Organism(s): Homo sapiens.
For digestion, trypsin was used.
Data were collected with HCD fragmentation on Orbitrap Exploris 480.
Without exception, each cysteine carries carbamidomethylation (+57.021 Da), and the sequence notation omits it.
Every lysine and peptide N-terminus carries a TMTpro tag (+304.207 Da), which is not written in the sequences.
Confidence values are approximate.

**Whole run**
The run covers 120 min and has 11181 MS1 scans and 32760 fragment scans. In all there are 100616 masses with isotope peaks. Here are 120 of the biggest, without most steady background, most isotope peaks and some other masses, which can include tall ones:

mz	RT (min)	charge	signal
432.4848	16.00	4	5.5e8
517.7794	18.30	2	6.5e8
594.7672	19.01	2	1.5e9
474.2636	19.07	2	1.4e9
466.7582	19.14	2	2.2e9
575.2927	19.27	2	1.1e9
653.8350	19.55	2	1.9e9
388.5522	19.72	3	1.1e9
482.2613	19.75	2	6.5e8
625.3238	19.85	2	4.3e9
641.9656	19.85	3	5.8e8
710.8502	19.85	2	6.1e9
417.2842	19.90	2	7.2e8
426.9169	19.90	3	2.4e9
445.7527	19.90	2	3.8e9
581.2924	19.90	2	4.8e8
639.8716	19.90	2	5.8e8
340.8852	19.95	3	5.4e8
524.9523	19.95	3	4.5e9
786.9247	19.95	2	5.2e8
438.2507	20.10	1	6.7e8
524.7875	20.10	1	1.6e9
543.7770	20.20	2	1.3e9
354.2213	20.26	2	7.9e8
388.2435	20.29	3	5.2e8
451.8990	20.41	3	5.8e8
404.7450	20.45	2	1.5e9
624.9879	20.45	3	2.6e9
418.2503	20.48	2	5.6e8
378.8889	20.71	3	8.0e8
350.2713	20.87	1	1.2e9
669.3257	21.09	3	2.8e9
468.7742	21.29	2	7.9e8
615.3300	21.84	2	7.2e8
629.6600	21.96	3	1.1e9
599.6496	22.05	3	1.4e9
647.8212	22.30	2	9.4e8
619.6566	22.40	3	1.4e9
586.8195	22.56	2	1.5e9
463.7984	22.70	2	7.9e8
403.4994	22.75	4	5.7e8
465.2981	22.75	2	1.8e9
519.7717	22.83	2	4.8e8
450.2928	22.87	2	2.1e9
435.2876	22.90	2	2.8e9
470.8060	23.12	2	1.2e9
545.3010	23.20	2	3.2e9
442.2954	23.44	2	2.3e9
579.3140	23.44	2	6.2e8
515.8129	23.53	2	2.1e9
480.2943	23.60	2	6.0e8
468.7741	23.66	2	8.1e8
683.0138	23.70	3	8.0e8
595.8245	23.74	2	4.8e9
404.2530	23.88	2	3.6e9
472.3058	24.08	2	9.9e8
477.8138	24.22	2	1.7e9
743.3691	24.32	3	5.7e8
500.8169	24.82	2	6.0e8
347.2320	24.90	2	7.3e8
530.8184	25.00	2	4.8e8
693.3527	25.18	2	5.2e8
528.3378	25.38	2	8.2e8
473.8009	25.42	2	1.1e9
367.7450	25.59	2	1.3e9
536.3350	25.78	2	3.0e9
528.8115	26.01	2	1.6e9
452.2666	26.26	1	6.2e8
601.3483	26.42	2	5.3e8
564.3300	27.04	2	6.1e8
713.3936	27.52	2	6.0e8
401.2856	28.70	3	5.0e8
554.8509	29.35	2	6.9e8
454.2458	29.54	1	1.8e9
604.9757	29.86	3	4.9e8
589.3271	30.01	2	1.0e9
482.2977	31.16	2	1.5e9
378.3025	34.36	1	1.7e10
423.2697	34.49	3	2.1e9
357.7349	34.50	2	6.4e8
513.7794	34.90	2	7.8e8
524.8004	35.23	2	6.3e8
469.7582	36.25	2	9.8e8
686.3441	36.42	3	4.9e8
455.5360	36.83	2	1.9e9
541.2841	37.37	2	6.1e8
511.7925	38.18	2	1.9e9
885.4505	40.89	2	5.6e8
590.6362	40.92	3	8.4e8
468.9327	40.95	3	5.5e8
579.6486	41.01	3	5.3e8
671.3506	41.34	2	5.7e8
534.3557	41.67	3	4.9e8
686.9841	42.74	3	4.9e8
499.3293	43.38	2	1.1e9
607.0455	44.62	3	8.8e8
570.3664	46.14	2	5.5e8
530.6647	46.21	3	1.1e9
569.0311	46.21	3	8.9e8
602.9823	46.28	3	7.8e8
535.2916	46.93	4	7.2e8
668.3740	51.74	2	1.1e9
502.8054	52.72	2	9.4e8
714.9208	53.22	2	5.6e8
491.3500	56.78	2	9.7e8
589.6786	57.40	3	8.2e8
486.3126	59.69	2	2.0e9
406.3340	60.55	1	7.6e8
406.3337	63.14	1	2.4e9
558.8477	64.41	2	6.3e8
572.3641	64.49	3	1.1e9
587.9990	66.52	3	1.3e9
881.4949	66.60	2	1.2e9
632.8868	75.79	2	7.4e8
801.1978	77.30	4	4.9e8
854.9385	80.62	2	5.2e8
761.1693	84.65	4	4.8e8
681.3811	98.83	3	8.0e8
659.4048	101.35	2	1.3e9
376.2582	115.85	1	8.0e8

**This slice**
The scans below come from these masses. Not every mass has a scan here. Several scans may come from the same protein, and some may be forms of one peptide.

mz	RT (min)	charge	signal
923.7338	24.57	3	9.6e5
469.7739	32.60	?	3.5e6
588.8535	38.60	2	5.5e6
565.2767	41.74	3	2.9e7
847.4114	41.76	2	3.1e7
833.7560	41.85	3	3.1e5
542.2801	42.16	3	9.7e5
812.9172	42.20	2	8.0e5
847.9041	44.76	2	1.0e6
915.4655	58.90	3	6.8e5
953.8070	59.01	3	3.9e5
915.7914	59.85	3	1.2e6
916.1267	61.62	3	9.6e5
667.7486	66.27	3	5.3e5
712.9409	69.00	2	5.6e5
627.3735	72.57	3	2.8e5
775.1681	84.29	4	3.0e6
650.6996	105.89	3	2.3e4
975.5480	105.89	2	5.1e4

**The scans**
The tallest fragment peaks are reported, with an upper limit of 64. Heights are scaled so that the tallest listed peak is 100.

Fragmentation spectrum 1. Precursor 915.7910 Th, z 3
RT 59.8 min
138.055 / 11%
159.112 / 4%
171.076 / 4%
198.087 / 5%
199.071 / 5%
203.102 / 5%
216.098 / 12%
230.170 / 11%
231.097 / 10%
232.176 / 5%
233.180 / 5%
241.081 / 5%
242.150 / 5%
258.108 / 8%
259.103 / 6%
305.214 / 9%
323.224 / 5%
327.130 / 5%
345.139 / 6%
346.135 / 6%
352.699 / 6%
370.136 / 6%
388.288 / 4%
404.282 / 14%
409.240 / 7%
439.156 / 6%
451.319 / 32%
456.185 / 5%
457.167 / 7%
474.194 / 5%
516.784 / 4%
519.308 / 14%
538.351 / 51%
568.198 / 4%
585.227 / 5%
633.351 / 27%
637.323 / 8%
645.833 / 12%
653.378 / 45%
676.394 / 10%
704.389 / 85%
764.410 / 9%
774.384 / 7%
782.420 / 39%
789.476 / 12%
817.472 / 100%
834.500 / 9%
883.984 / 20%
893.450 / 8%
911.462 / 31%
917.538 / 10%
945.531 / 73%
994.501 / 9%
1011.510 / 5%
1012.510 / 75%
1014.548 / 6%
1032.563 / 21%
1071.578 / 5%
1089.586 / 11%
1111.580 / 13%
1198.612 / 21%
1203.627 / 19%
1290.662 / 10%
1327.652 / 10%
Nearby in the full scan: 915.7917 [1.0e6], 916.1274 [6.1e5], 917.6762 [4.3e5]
Fragment ions:
451.319 y1
538.351 y2
653.378 y3
782.420 y4
911.462 y5
1012.510 y6
1111.580 y7
1198.612 y8
1327.652 y9
404.282 b1
519.308 b2
633.351 b3
704.389 b4
817.472 b5
945.531 b6
1032.563 b7
1089.586 b8
1203.627 b9
1290.662 b10
764.410 y4-H2O
893.450 y5-H2O
994.501 y6-H2O
1014.548 b7-H2O
1071.578 b8-H2O
676.394 a4
789.476 a5
917.538 a6
198.087 int. QS-H2O
203.102 int. TE-CO
216.098 int. QS
231.097 int. TE
242.150 int. LQ
258.108 int. QE
259.103 int. SGN
327.130 int. SQE-H2O
345.139 int. SQE
346.135 int. SGNS
305.214 tag ion
Likeliest peptide: VDNALQSGNSQESVTEQ[+0.9840]DSK
Assignment confidence: confident, 99%
Source protein: Immunoglobulin kappa constant (IGKC, P01834) (or a close relative)

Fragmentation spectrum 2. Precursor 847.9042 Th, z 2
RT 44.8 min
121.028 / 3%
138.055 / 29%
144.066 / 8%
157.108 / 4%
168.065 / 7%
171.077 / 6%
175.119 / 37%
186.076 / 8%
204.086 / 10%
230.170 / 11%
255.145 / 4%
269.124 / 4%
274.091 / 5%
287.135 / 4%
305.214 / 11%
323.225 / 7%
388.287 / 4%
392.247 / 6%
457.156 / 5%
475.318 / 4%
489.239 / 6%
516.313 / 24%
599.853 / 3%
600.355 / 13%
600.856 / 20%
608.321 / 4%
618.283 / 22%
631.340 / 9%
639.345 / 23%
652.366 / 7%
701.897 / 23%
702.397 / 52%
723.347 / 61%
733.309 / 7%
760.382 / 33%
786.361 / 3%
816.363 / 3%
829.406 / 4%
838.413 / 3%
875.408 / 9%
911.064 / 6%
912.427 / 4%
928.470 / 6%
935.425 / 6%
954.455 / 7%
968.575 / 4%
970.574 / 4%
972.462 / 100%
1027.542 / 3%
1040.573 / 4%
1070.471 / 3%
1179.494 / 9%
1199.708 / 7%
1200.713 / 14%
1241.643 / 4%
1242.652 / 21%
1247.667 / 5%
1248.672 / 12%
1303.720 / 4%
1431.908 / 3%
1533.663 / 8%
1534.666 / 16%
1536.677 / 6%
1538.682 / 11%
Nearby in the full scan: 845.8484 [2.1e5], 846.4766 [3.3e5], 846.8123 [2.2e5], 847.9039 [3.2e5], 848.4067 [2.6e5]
Fragment ions:
175.119 y1
516.313 y4
631.340 y5
760.382 y6
875.408 y7
972.462 y8
392.247 b1
608.321 b3
723.347 b4
935.425 b6
1179.494 b8
157.108 y1-H2O
287.135 y2-NH3
954.455 y8-H2O
1070.471 y9-NH3
457.156 int. EDPN[+0.9840]
305.214 tag ion
Likeliest peptide: SSEDPN[+0.9840]EDIVER
Assignment confidence: confident, 99%
Source protein: Immunoglobulin J chain (JCHAIN, P01591)

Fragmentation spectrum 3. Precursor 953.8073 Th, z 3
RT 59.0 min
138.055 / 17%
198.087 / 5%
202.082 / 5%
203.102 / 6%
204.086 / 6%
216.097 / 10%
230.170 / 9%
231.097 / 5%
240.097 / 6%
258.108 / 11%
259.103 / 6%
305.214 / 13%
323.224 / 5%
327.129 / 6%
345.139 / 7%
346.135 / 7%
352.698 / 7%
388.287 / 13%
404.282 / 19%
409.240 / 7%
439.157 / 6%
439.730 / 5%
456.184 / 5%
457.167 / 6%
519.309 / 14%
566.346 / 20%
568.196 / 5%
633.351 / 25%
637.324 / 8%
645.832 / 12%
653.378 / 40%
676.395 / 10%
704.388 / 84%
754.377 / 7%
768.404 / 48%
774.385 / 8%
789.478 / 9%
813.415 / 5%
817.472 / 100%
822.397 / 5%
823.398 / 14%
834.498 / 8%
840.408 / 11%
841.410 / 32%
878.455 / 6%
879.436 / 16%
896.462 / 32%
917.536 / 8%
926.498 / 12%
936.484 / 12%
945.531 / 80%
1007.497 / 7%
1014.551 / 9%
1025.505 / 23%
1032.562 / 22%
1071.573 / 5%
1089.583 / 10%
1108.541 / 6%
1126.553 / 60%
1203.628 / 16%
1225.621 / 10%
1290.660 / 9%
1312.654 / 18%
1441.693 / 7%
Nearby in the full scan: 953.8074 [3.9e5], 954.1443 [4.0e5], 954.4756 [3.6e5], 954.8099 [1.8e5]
Compared with scan 1, the neutral mass is about 114.05 Da heavier. Shared peaks include that scan's b3, b4, b5, b6, b7, b8, b9 and b10. Shifted by that mass: that scan's y4 to 896.462 (y5 here), y5 to 1025.505 (y6 here), y6 to 1126.553 (y7 here), y7 to 1225.621 (y8 here), y8 to 1312.654 (y9 here).
Fragment ions:
566.346 y2
653.378 y3
768.404 y4
896.462 y5
1025.505 y6
1126.553 y7
1225.621 y8
1312.654 y9
1441.693 y10
404.282 b1
519.309 b2
633.351 b3
704.388 b4
817.472 b5
945.531 b6
1032.562 b7
1089.583 b8
1203.628 b9
1290.660 b10
878.455 y5-H2O
879.436 y5-NH3
439.730 y5-H2O++
1007.497 y6-H2O
1108.541 y7-H2O
1014.551 b7-H2O
1071.573 b8-H2O
676.395 a4
789.478 a5
917.536 a6
198.087 int. QS-H2O
202.082 int. NS
203.102 int. TE-CO
216.097 int. QS
231.097 int. TE
240.097 int. QE-H2O
258.108 int. QE
259.103 int. SGN
327.129 int. SQE-H2O
345.139 int. SQE
346.135 int. SGNS
305.214 tag ion
Likeliest peptide: VDNALQSGNSQESVTEQDSKD
Assignment confidence: confident, 99%
Source protein: Immunoglobulin kappa constant (IGKC, P01834) (or a close relative)

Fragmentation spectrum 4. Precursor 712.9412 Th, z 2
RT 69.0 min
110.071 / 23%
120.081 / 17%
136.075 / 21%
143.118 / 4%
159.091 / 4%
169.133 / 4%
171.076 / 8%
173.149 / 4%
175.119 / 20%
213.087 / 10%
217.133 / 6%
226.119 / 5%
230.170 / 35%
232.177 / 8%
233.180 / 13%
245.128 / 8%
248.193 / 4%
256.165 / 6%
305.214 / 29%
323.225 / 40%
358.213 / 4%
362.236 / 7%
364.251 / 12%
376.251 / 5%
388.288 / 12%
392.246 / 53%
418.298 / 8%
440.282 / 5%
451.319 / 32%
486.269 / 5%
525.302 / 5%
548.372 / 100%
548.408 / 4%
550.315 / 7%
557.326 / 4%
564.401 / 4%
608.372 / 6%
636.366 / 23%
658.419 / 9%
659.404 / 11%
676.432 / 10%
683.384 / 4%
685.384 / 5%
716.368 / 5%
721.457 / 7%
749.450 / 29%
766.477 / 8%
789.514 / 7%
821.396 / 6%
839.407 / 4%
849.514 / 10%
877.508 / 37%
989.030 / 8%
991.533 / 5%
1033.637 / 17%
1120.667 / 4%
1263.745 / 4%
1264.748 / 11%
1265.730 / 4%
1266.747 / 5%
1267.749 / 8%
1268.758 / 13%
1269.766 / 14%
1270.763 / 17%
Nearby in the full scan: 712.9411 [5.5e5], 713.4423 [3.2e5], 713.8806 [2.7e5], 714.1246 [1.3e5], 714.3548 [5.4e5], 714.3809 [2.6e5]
Fragment ions:
451.319 y1
548.372 y2
676.432 y3
789.514 y4
1033.637 y6
392.246 b1
636.366 b3
749.450 b4
877.508 b5
658.419 y3-H2O
659.404 y3-NH3
364.251 a1
608.372 a3
721.457 a4
849.514 a5
217.133 int. PF-CO
226.119 int. QP
245.128 int. PF
358.213 int. PFL
486.269 int. PFLQ
120.081 imm(F)
305.214 tag ion
Likeliest peptide: SPFLQPK
Assignment confidence: fairly confident, 95%
Source protein: FYVE and coiled-coil domain-containing protein 1 (FYCO1, Q9BQS8)

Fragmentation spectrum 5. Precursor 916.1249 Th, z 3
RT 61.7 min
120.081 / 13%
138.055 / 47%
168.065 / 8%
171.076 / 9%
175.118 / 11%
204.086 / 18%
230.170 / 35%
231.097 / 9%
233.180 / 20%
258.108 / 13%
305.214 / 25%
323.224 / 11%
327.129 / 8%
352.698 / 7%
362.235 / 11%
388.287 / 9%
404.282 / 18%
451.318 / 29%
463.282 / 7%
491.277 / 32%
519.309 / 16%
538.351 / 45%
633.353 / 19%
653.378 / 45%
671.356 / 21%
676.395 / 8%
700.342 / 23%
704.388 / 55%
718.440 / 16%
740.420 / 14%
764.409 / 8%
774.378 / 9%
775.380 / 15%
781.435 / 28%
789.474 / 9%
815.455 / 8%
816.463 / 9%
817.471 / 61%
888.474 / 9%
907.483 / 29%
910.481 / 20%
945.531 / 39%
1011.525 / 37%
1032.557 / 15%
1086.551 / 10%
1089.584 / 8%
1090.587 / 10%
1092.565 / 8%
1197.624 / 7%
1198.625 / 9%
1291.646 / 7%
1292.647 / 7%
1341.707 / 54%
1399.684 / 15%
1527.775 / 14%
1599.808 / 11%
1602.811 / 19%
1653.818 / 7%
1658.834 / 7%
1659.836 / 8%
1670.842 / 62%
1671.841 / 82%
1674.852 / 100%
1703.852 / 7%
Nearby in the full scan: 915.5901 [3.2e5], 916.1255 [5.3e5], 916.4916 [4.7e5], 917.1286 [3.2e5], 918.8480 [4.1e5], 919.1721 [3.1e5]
Fragment ions:
451.318 y1
538.351 y2
653.378 y3
781.435 y4
910.481 y5
1011.525 y6
1197.624 y8
404.282 b1
519.309 b2
633.353 b3
704.388 b4
817.471 b5
945.531 b6
1032.557 b7
1089.584 b8
1291.646 b10
764.409 y4-NH3
676.395 a4
789.474 a5
305.214 tag ion
1090.587 b8 M+1
1198.625 y8 M+1
1292.647 b10 M+1
Likeliest peptide: VDNALQSGN[+0.9840]SQESVTEQDSK via the M+1 peak
Assignment confidence: fairly confident, 85%
Source protein: Immunoglobulin kappa constant (IGKC, P01834) (or a close relative)

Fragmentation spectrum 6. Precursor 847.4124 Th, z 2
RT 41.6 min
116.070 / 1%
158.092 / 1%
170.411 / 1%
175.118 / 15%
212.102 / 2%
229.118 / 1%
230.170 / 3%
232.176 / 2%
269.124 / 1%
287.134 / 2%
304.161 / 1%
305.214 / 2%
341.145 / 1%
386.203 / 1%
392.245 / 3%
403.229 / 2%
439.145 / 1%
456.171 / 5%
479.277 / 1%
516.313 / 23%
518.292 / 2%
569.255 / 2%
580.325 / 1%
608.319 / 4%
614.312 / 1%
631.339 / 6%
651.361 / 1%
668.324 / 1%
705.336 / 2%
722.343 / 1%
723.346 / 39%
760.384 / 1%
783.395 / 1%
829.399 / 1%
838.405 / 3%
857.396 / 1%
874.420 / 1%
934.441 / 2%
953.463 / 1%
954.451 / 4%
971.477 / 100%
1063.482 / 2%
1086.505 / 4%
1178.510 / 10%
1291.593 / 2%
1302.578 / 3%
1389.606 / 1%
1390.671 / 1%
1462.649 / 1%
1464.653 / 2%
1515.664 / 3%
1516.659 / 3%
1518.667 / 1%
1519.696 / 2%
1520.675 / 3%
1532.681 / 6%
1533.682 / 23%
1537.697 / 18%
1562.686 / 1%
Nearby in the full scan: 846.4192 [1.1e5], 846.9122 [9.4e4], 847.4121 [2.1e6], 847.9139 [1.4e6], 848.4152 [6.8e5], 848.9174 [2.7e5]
Against scan 2, this peptide measures about 0.98 Da lighter. Shared peaks include that scan's b1, b3, b4, y1, y4, y5 and y6. Shifted by that mass: scan 2's b6 to 934.441, b8 to 1178.510, y7 to 874.420, y8 to 971.477.
Fragment ions:
175.118 y1
304.161 y2
403.229 y3
516.313 y4
631.339 y5
760.384 y6
874.420 y7
971.477 y8
1086.505 y9
1302.578 y11
392.245 b1
479.277 b2
608.319 b3
723.346 b4
934.441 b6
1063.482 b7
1178.510 b8
1291.593 b9
1390.671 b10
1519.696 b11
158.092 y1-NH3
287.134 y2-NH3
386.203 y3-NH3
614.312 y5-NH3
857.396 y7-NH3
953.463 y8-H2O
954.451 y8-NH3
705.336 b4-H2O
580.325 a3
838.405 p-H2O++
212.102 int. PN
229.118 int. DI
341.145 int. PNE
456.171 int. EDPN
569.255 int. PNEDI
668.324 int. PNEDIV
305.214 tag ion
Likeliest peptide: SSEDPNEDIVER
Assignment confidence: confident, 99%
Source protein: Immunoglobulin J chain (JCHAIN, P01591)

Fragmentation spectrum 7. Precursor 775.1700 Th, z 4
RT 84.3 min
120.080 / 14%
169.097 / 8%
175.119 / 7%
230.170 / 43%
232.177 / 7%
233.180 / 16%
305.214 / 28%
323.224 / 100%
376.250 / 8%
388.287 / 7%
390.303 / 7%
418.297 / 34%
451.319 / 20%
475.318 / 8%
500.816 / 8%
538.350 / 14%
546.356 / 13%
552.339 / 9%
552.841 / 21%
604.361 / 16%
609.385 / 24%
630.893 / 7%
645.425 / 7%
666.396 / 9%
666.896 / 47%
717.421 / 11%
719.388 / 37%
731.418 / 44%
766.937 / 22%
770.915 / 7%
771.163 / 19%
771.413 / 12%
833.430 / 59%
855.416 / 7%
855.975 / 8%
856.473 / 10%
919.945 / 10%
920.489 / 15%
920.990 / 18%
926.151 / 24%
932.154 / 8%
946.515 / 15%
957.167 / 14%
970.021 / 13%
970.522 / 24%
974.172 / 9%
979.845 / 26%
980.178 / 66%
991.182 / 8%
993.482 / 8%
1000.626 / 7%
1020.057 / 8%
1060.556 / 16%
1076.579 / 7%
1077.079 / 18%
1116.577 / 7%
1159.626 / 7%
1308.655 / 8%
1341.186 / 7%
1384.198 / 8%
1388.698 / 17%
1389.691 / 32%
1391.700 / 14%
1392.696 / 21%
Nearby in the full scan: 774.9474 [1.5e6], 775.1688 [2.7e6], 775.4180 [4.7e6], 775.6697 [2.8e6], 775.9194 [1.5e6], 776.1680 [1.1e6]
Fragment ions: none made
Likeliest peptide: no confident match

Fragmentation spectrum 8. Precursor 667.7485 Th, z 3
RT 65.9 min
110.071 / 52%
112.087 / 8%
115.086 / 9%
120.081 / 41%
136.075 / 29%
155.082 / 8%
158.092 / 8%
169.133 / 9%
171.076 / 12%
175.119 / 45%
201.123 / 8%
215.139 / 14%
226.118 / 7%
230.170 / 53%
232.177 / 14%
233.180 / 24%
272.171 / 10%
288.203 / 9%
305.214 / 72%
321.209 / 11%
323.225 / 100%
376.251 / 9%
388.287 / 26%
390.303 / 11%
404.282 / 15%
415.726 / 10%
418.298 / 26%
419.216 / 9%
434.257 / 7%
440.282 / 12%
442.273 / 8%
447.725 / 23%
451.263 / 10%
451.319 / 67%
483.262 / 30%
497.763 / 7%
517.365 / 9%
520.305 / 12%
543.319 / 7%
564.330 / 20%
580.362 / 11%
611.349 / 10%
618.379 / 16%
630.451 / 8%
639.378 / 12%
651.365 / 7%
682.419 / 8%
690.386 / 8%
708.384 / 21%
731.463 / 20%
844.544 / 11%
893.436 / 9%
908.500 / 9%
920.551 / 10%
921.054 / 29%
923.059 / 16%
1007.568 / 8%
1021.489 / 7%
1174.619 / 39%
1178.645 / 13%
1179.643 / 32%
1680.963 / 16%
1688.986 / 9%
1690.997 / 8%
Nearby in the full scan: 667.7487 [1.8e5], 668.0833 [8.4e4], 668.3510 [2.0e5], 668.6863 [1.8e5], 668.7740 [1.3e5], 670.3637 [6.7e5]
Fragment ions:
451.319 y1
611.349 y2
418.298 b1
517.365 b2
630.451 b3
844.544 b5
390.303 a1
305.214 tag ion
Likeliest peptide: IVLVDNKCK
Assignment confidence: fairly confident, 90%
Source protein: Immunoglobulin J chain (JCHAIN, P01591)

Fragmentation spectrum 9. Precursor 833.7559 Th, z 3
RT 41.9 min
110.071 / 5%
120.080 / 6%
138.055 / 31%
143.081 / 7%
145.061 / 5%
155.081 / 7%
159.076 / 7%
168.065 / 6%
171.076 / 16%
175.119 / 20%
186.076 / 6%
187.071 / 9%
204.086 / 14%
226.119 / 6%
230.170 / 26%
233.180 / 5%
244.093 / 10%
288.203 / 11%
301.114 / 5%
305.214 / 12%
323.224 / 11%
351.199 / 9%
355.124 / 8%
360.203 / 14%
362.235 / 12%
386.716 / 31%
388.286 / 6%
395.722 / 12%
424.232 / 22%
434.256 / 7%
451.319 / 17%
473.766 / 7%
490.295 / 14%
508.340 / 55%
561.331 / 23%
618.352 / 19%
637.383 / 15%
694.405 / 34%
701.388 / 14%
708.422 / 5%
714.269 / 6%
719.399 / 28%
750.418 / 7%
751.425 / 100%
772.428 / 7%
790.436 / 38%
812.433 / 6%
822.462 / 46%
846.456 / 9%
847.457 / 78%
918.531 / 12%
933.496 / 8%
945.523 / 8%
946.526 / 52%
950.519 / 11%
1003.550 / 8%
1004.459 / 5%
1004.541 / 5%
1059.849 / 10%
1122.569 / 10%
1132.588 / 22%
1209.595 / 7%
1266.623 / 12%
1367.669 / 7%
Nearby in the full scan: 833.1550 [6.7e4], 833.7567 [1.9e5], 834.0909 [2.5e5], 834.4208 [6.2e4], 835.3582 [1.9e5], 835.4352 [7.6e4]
Fragment ions:
451.319 y1
508.340 y2
637.383 y3
694.405 y4
751.425 y5
822.462 y6
950.519 y7
1122.569 y9
1209.595 y10
1266.623 y11
1367.669 y12
362.235 b1
490.295 b3
561.331 b4
618.352 b5
719.399 b6
790.436 b7
847.457 b8
946.526 b9
1003.550 b10
1132.588 b11
933.496 y7-NH3
701.388 b6-H2O
772.428 b7-H2O
918.531 a9
143.081 int. AA
145.061 int. GS
159.076 int. GT
187.071 int. GE
244.093 int. DQ
301.114 int. GDQ
305.214 tag ion
Likeliest peptide: GGAAGTAGVGETGSGDQAGGEGK
Assignment confidence: confident, 99%
Source protein: Myozenin-1 (MYOZ1, Q9NP98)

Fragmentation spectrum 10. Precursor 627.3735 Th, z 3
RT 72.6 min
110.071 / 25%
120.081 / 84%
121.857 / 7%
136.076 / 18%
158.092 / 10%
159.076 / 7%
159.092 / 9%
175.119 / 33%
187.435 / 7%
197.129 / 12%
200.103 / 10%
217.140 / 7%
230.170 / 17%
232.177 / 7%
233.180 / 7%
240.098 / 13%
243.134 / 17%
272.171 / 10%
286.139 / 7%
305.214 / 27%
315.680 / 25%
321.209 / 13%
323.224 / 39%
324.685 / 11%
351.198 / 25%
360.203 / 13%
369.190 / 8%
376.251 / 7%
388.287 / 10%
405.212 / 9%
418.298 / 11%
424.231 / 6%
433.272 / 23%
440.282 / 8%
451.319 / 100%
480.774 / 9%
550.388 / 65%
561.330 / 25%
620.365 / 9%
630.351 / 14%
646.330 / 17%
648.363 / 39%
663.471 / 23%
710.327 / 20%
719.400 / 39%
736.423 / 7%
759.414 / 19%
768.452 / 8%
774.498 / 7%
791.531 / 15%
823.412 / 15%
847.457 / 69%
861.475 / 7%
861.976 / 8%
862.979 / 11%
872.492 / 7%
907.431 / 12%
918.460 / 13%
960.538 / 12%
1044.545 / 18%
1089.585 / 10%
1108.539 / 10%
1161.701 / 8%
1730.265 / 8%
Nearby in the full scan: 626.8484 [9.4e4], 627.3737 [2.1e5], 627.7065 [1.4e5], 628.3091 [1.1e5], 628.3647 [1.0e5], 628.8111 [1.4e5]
Fragment ions:
451.319 y1
550.388 y2
663.471 y3
791.531 y4
433.272 b1
561.330 b2
648.363 b3
719.400 b4
847.457 b5
960.538 b6
1089.585 b7
774.498 y4-NH3
630.351 b3-H2O
620.365 a3
305.214 tag ion
Likeliest peptide: QQSAQLEQLVK
Assignment confidence: confident, 99%
Source protein: FYVE and coiled-coil domain-containing protein 1 (FYCO1, Q9BQS8)

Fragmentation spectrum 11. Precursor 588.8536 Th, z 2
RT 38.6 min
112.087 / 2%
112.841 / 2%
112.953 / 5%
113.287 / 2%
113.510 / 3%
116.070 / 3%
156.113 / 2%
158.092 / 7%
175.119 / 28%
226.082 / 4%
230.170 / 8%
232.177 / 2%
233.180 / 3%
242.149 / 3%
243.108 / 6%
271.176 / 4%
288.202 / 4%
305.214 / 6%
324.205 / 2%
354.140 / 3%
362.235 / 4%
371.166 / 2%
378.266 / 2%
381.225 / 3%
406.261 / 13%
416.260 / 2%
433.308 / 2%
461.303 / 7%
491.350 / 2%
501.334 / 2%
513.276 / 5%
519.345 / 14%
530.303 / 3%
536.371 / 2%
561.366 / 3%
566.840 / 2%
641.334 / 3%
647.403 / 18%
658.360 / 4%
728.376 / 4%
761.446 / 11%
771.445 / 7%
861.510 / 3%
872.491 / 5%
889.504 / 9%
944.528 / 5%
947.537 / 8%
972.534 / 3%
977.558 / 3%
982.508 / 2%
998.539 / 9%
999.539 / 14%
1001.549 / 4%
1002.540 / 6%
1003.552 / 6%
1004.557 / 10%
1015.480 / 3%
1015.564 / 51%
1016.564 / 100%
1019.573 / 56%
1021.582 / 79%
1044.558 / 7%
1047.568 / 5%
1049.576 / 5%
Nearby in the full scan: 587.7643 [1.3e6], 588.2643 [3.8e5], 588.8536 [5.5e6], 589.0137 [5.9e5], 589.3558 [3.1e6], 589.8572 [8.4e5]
Fragment ions:
175.119 y1
288.202 y2
416.260 y3
530.303 y4
658.360 y5
771.445 y6
406.261 b1
519.345 b2
647.403 b3
761.446 b4
889.504 b5
158.092 y1-NH3
271.176 y2-NH3
513.276 y4-NH3
641.334 y5-NH3
501.334 b2-H2O
378.266 a1
491.350 a2
861.510 a5
371.166 int. QNQ
112.087 imm(R-NH3)
305.214 tag ion
Likeliest peptide: TIQNQLR
Assignment confidence: confident, 99%
Source protein: Integrin alpha-M (ITGAM, P11215)

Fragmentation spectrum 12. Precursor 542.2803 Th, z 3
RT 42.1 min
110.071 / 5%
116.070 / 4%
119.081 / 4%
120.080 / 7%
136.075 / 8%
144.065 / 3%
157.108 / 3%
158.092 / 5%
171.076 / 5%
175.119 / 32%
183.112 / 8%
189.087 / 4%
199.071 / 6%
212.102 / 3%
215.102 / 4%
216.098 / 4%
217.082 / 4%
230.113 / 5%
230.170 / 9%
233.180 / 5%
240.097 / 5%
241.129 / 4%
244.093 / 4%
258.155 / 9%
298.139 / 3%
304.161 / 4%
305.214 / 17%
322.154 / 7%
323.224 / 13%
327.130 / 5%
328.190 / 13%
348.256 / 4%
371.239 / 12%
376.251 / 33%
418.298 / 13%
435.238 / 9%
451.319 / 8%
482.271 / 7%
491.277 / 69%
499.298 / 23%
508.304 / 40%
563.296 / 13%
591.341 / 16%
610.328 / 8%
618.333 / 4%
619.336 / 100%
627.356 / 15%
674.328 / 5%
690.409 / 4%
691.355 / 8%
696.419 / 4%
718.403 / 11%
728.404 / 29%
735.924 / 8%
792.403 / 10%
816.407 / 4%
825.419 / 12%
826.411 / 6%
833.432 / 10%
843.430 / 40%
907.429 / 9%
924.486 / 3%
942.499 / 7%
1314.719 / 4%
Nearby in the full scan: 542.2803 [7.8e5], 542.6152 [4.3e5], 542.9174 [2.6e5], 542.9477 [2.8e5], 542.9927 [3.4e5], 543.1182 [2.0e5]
Fragment ions:
175.119 y1
322.154 y2
435.238 y3
563.296 y4
691.355 y5
792.403 y6
907.429 y7
376.251 b1
491.277 b2
619.336 b3
718.403 b4
833.432 b5
157.108 y1-H2O
158.092 y1-NH3
258.155 y2-CH4SO
371.239 y3-CH4SO
499.298 y4-CH4SO
627.356 y5-CH4SO
674.328 y5-NH3
728.404 y6-CH4SO
843.430 y7-CH4SO
942.499 y8-CH4SO
816.407 b5-NH3
348.256 a1
591.341 a3
690.409 a4
189.087 int. DT-CO
199.071 int. DT-H2O
212.102 int. TQ-H2O
215.102 int. VD
216.098 int. DQ-CO
217.082 int. DT
230.113 int. TQ
244.093 int. DQ
305.214 tag ion
Likeliest peptide: ADQVDTQQLM[+15.9949]R
Assignment confidence: confident, 99%
Source protein: EH domain-containing protein 4 (EHD4, Q9H223)

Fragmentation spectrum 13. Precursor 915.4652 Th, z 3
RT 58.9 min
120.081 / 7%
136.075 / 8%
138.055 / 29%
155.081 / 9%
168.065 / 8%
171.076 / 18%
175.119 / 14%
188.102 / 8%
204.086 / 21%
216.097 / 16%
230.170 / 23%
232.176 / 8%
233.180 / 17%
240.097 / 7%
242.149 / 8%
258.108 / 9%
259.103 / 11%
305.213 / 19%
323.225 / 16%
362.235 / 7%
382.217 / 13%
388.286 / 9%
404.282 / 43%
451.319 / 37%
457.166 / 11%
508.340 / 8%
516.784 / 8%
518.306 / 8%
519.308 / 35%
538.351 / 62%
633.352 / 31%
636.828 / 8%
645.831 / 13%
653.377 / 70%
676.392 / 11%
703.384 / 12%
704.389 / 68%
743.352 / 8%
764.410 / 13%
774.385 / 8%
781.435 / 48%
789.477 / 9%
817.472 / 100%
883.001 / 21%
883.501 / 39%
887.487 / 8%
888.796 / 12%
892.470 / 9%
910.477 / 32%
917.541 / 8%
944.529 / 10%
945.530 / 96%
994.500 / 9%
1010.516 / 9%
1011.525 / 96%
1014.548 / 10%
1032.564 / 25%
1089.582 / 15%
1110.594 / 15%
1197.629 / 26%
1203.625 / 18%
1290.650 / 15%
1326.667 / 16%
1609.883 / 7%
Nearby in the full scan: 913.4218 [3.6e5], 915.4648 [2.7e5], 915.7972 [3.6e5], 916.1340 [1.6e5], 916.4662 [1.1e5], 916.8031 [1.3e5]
Relative to scan 1, this peptide measures about 0.98 Da lighter. The peaks in common include scan 1's b6, b7, b8, b9, b10, y1, y2 and y3. Moved by the same mass: scan 1's y4 to 781.435, y5 to 910.477, y6 to 1011.525, y7 to 1110.594, y8 to 1197.629.
Fragment ions:
451.319 y1
538.351 y2
653.377 y3
781.435 y4
910.477 y5
1011.525 y6
1110.594 y7
1197.629 y8
1326.667 y9
404.282 b1
519.308 b2
633.352 b3
704.389 b4
817.472 b5
945.530 b6
1032.564 b7
1089.582 b8
1203.625 b9
1290.650 b10
764.410 y4-NH3
382.217 y4-H2O++
892.470 y5-H2O
994.500 y6-NH3
1014.548 b7-H2O
676.392 a4
789.477 a5
917.541 a6
188.102 int. QS-CO
216.097 int. QS
240.097 int. QE-H2O
242.149 int. LQ
258.108 int. QE
259.103 int. SGN
305.213 tag ion
Likeliest peptide: VDNALQSGNSQESVTEQDSK
Assignment confidence: confident, 99%
Source protein: Immunoglobulin kappa constant (IGKC, P01834) (or a close relative)

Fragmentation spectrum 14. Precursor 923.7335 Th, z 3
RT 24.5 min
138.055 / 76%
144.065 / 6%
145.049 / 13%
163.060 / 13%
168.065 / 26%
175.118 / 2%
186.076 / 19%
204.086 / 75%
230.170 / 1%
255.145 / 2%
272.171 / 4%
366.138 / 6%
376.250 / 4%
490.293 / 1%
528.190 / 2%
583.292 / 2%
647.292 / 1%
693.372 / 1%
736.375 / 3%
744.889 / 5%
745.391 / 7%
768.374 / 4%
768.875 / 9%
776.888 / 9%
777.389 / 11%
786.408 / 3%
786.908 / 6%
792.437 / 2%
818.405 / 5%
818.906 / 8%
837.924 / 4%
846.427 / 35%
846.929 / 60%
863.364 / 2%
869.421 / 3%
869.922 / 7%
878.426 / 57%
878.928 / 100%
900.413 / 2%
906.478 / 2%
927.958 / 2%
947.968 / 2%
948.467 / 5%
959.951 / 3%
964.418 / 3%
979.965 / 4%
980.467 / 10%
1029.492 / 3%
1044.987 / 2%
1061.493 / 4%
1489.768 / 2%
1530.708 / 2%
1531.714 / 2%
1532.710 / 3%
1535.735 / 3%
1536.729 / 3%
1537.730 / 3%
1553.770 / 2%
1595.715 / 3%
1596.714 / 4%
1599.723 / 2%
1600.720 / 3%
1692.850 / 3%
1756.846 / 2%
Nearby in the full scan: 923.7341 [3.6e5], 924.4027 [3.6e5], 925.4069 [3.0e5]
Fragment ions:
175.118 y1
272.171 y2
647.292 y5
863.364 y7
964.418 y8
376.250 b1
490.293 b2
906.478 b6
255.145 y2-NH3
583.292 y5-CH4SO
900.413 y8-CH4SO
138.055 ox HexNAc fragment
144.065 ox HexNAc fragment
168.065 ox HexNAc-2H2O
186.076 ox HexNAc-H2O
204.086 ox HexNAc
366.138 ox HexHexNAc
528.190 ox Hex2HexNAc
776.888 Y0++
878.426 Y1++
979.965 Y2++
777.389 Y0++ M+1
878.928 Y1++ M+1
980.467 Y2++ M+1
Likeliest peptide: AN[+1216.4229]VTSENNM[+15.9949]PR
Assignment confidence: fairly confident, 90%
Source protein: Integrin alpha-M (ITGAM, P11215)

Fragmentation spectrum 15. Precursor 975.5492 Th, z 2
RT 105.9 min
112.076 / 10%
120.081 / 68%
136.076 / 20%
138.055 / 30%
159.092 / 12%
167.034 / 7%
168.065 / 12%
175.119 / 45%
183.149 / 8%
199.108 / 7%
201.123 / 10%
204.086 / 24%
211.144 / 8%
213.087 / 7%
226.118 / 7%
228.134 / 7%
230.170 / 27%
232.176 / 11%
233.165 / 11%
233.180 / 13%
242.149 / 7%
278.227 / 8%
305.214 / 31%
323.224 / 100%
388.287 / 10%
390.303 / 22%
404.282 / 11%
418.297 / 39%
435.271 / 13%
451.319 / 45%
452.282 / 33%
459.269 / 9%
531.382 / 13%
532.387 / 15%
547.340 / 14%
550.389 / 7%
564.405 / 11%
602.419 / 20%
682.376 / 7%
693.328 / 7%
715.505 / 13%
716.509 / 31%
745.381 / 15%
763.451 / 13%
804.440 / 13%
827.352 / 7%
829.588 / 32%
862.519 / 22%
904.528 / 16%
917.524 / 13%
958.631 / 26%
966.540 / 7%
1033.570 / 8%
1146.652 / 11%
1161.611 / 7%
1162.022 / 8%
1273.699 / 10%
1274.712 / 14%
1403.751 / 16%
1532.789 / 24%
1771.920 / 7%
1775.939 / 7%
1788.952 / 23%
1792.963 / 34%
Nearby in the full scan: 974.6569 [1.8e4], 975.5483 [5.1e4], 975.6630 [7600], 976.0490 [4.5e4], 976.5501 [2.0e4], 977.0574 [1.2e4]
Fragment ions:
175.119 y1
435.271 y3
904.528 y7
1033.570 y8
1146.652 y9
1274.712 y10
1403.751 y11
1532.789 y12
418.297 b1
547.340 b2
804.440 b4
917.524 b5
1273.699 b8
390.303 a1
966.540 p-H2O++
120.081 imm(F)
305.214 tag ion
Likeliest peptide: LEEQLENLIEFIR
Assignment confidence: confident, 99%
Source protein: Phosphomevalonate kinase (PMVK, Q15126)

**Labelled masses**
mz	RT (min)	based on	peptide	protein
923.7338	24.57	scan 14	AN[+1216.4229]VTSENNM[+15.9949]PR	ITGAM
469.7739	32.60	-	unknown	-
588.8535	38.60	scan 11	TIQNQLR	ITGAM
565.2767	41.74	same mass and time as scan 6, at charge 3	SSEDPNEDIVER	JCHAIN
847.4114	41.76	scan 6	SSEDPNEDIVER	JCHAIN
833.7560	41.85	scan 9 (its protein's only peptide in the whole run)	GGAAGTAGVGETGSGDQAGGEGK	MYOZ1 (rests on one peptide)
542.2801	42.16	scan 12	ADQVDTQQLM[+15.9949]R	EHD4
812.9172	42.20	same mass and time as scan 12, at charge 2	ADQVDTQQLM[+15.9949]R	EHD4
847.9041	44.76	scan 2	SSEDPN[+0.9840]EDIVER	JCHAIN
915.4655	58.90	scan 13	VDNALQSGNSQESVTEQDSK	IGKC (or a close relative)
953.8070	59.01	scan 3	VDNALQSGNSQESVTEQDSKD	IGKC (or a close relative)
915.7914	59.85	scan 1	VDNALQSGNSQESVTEQ[+0.9840]DSK	IGKC (or a close relative)
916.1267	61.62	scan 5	VDNALQSGN[+0.9840]SQESVTEQDSK via the M+1 peak	IGKC (or a close relative)
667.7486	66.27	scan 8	IVLVDNKCK	JCHAIN
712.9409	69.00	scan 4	SPFLQPK	FYCO1
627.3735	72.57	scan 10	QQSAQLEQLVK	FYCO1
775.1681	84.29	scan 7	unknown	-
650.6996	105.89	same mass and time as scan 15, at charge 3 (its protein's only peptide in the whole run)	LEEQLENLIEFIR	PMVK (rests on one peptide)
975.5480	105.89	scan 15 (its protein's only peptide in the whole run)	LEEQLENLIEFIR	PMVK (rests on one peptide)

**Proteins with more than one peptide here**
- Scans 1, 3, 5 and 13: 2 peptides of Immunoglobulin kappa constant (IGKC, P01834). These scans cover residues 43-63 of its 107 residues. Each could also come from a close relative.
- Scans 2, 6 and 8: 2 peptides of Immunoglobulin J chain (JCHAIN, P01591). These scans cover residues 28-36 and 47-58 of its 159 residues.
- Scans 4 and 10: 2 peptides of FYVE and coiled-coil domain-containing protein 1 (FYCO1, Q9BQS8). These scans cover residues 139-145 and 423-433 of its 1478 residues.
- Scans 11 and 14: 2 peptides of Integrin alpha-M (ITGAM, P11215). These scans cover residues 323-329 and 899-909 of its 1152 residues.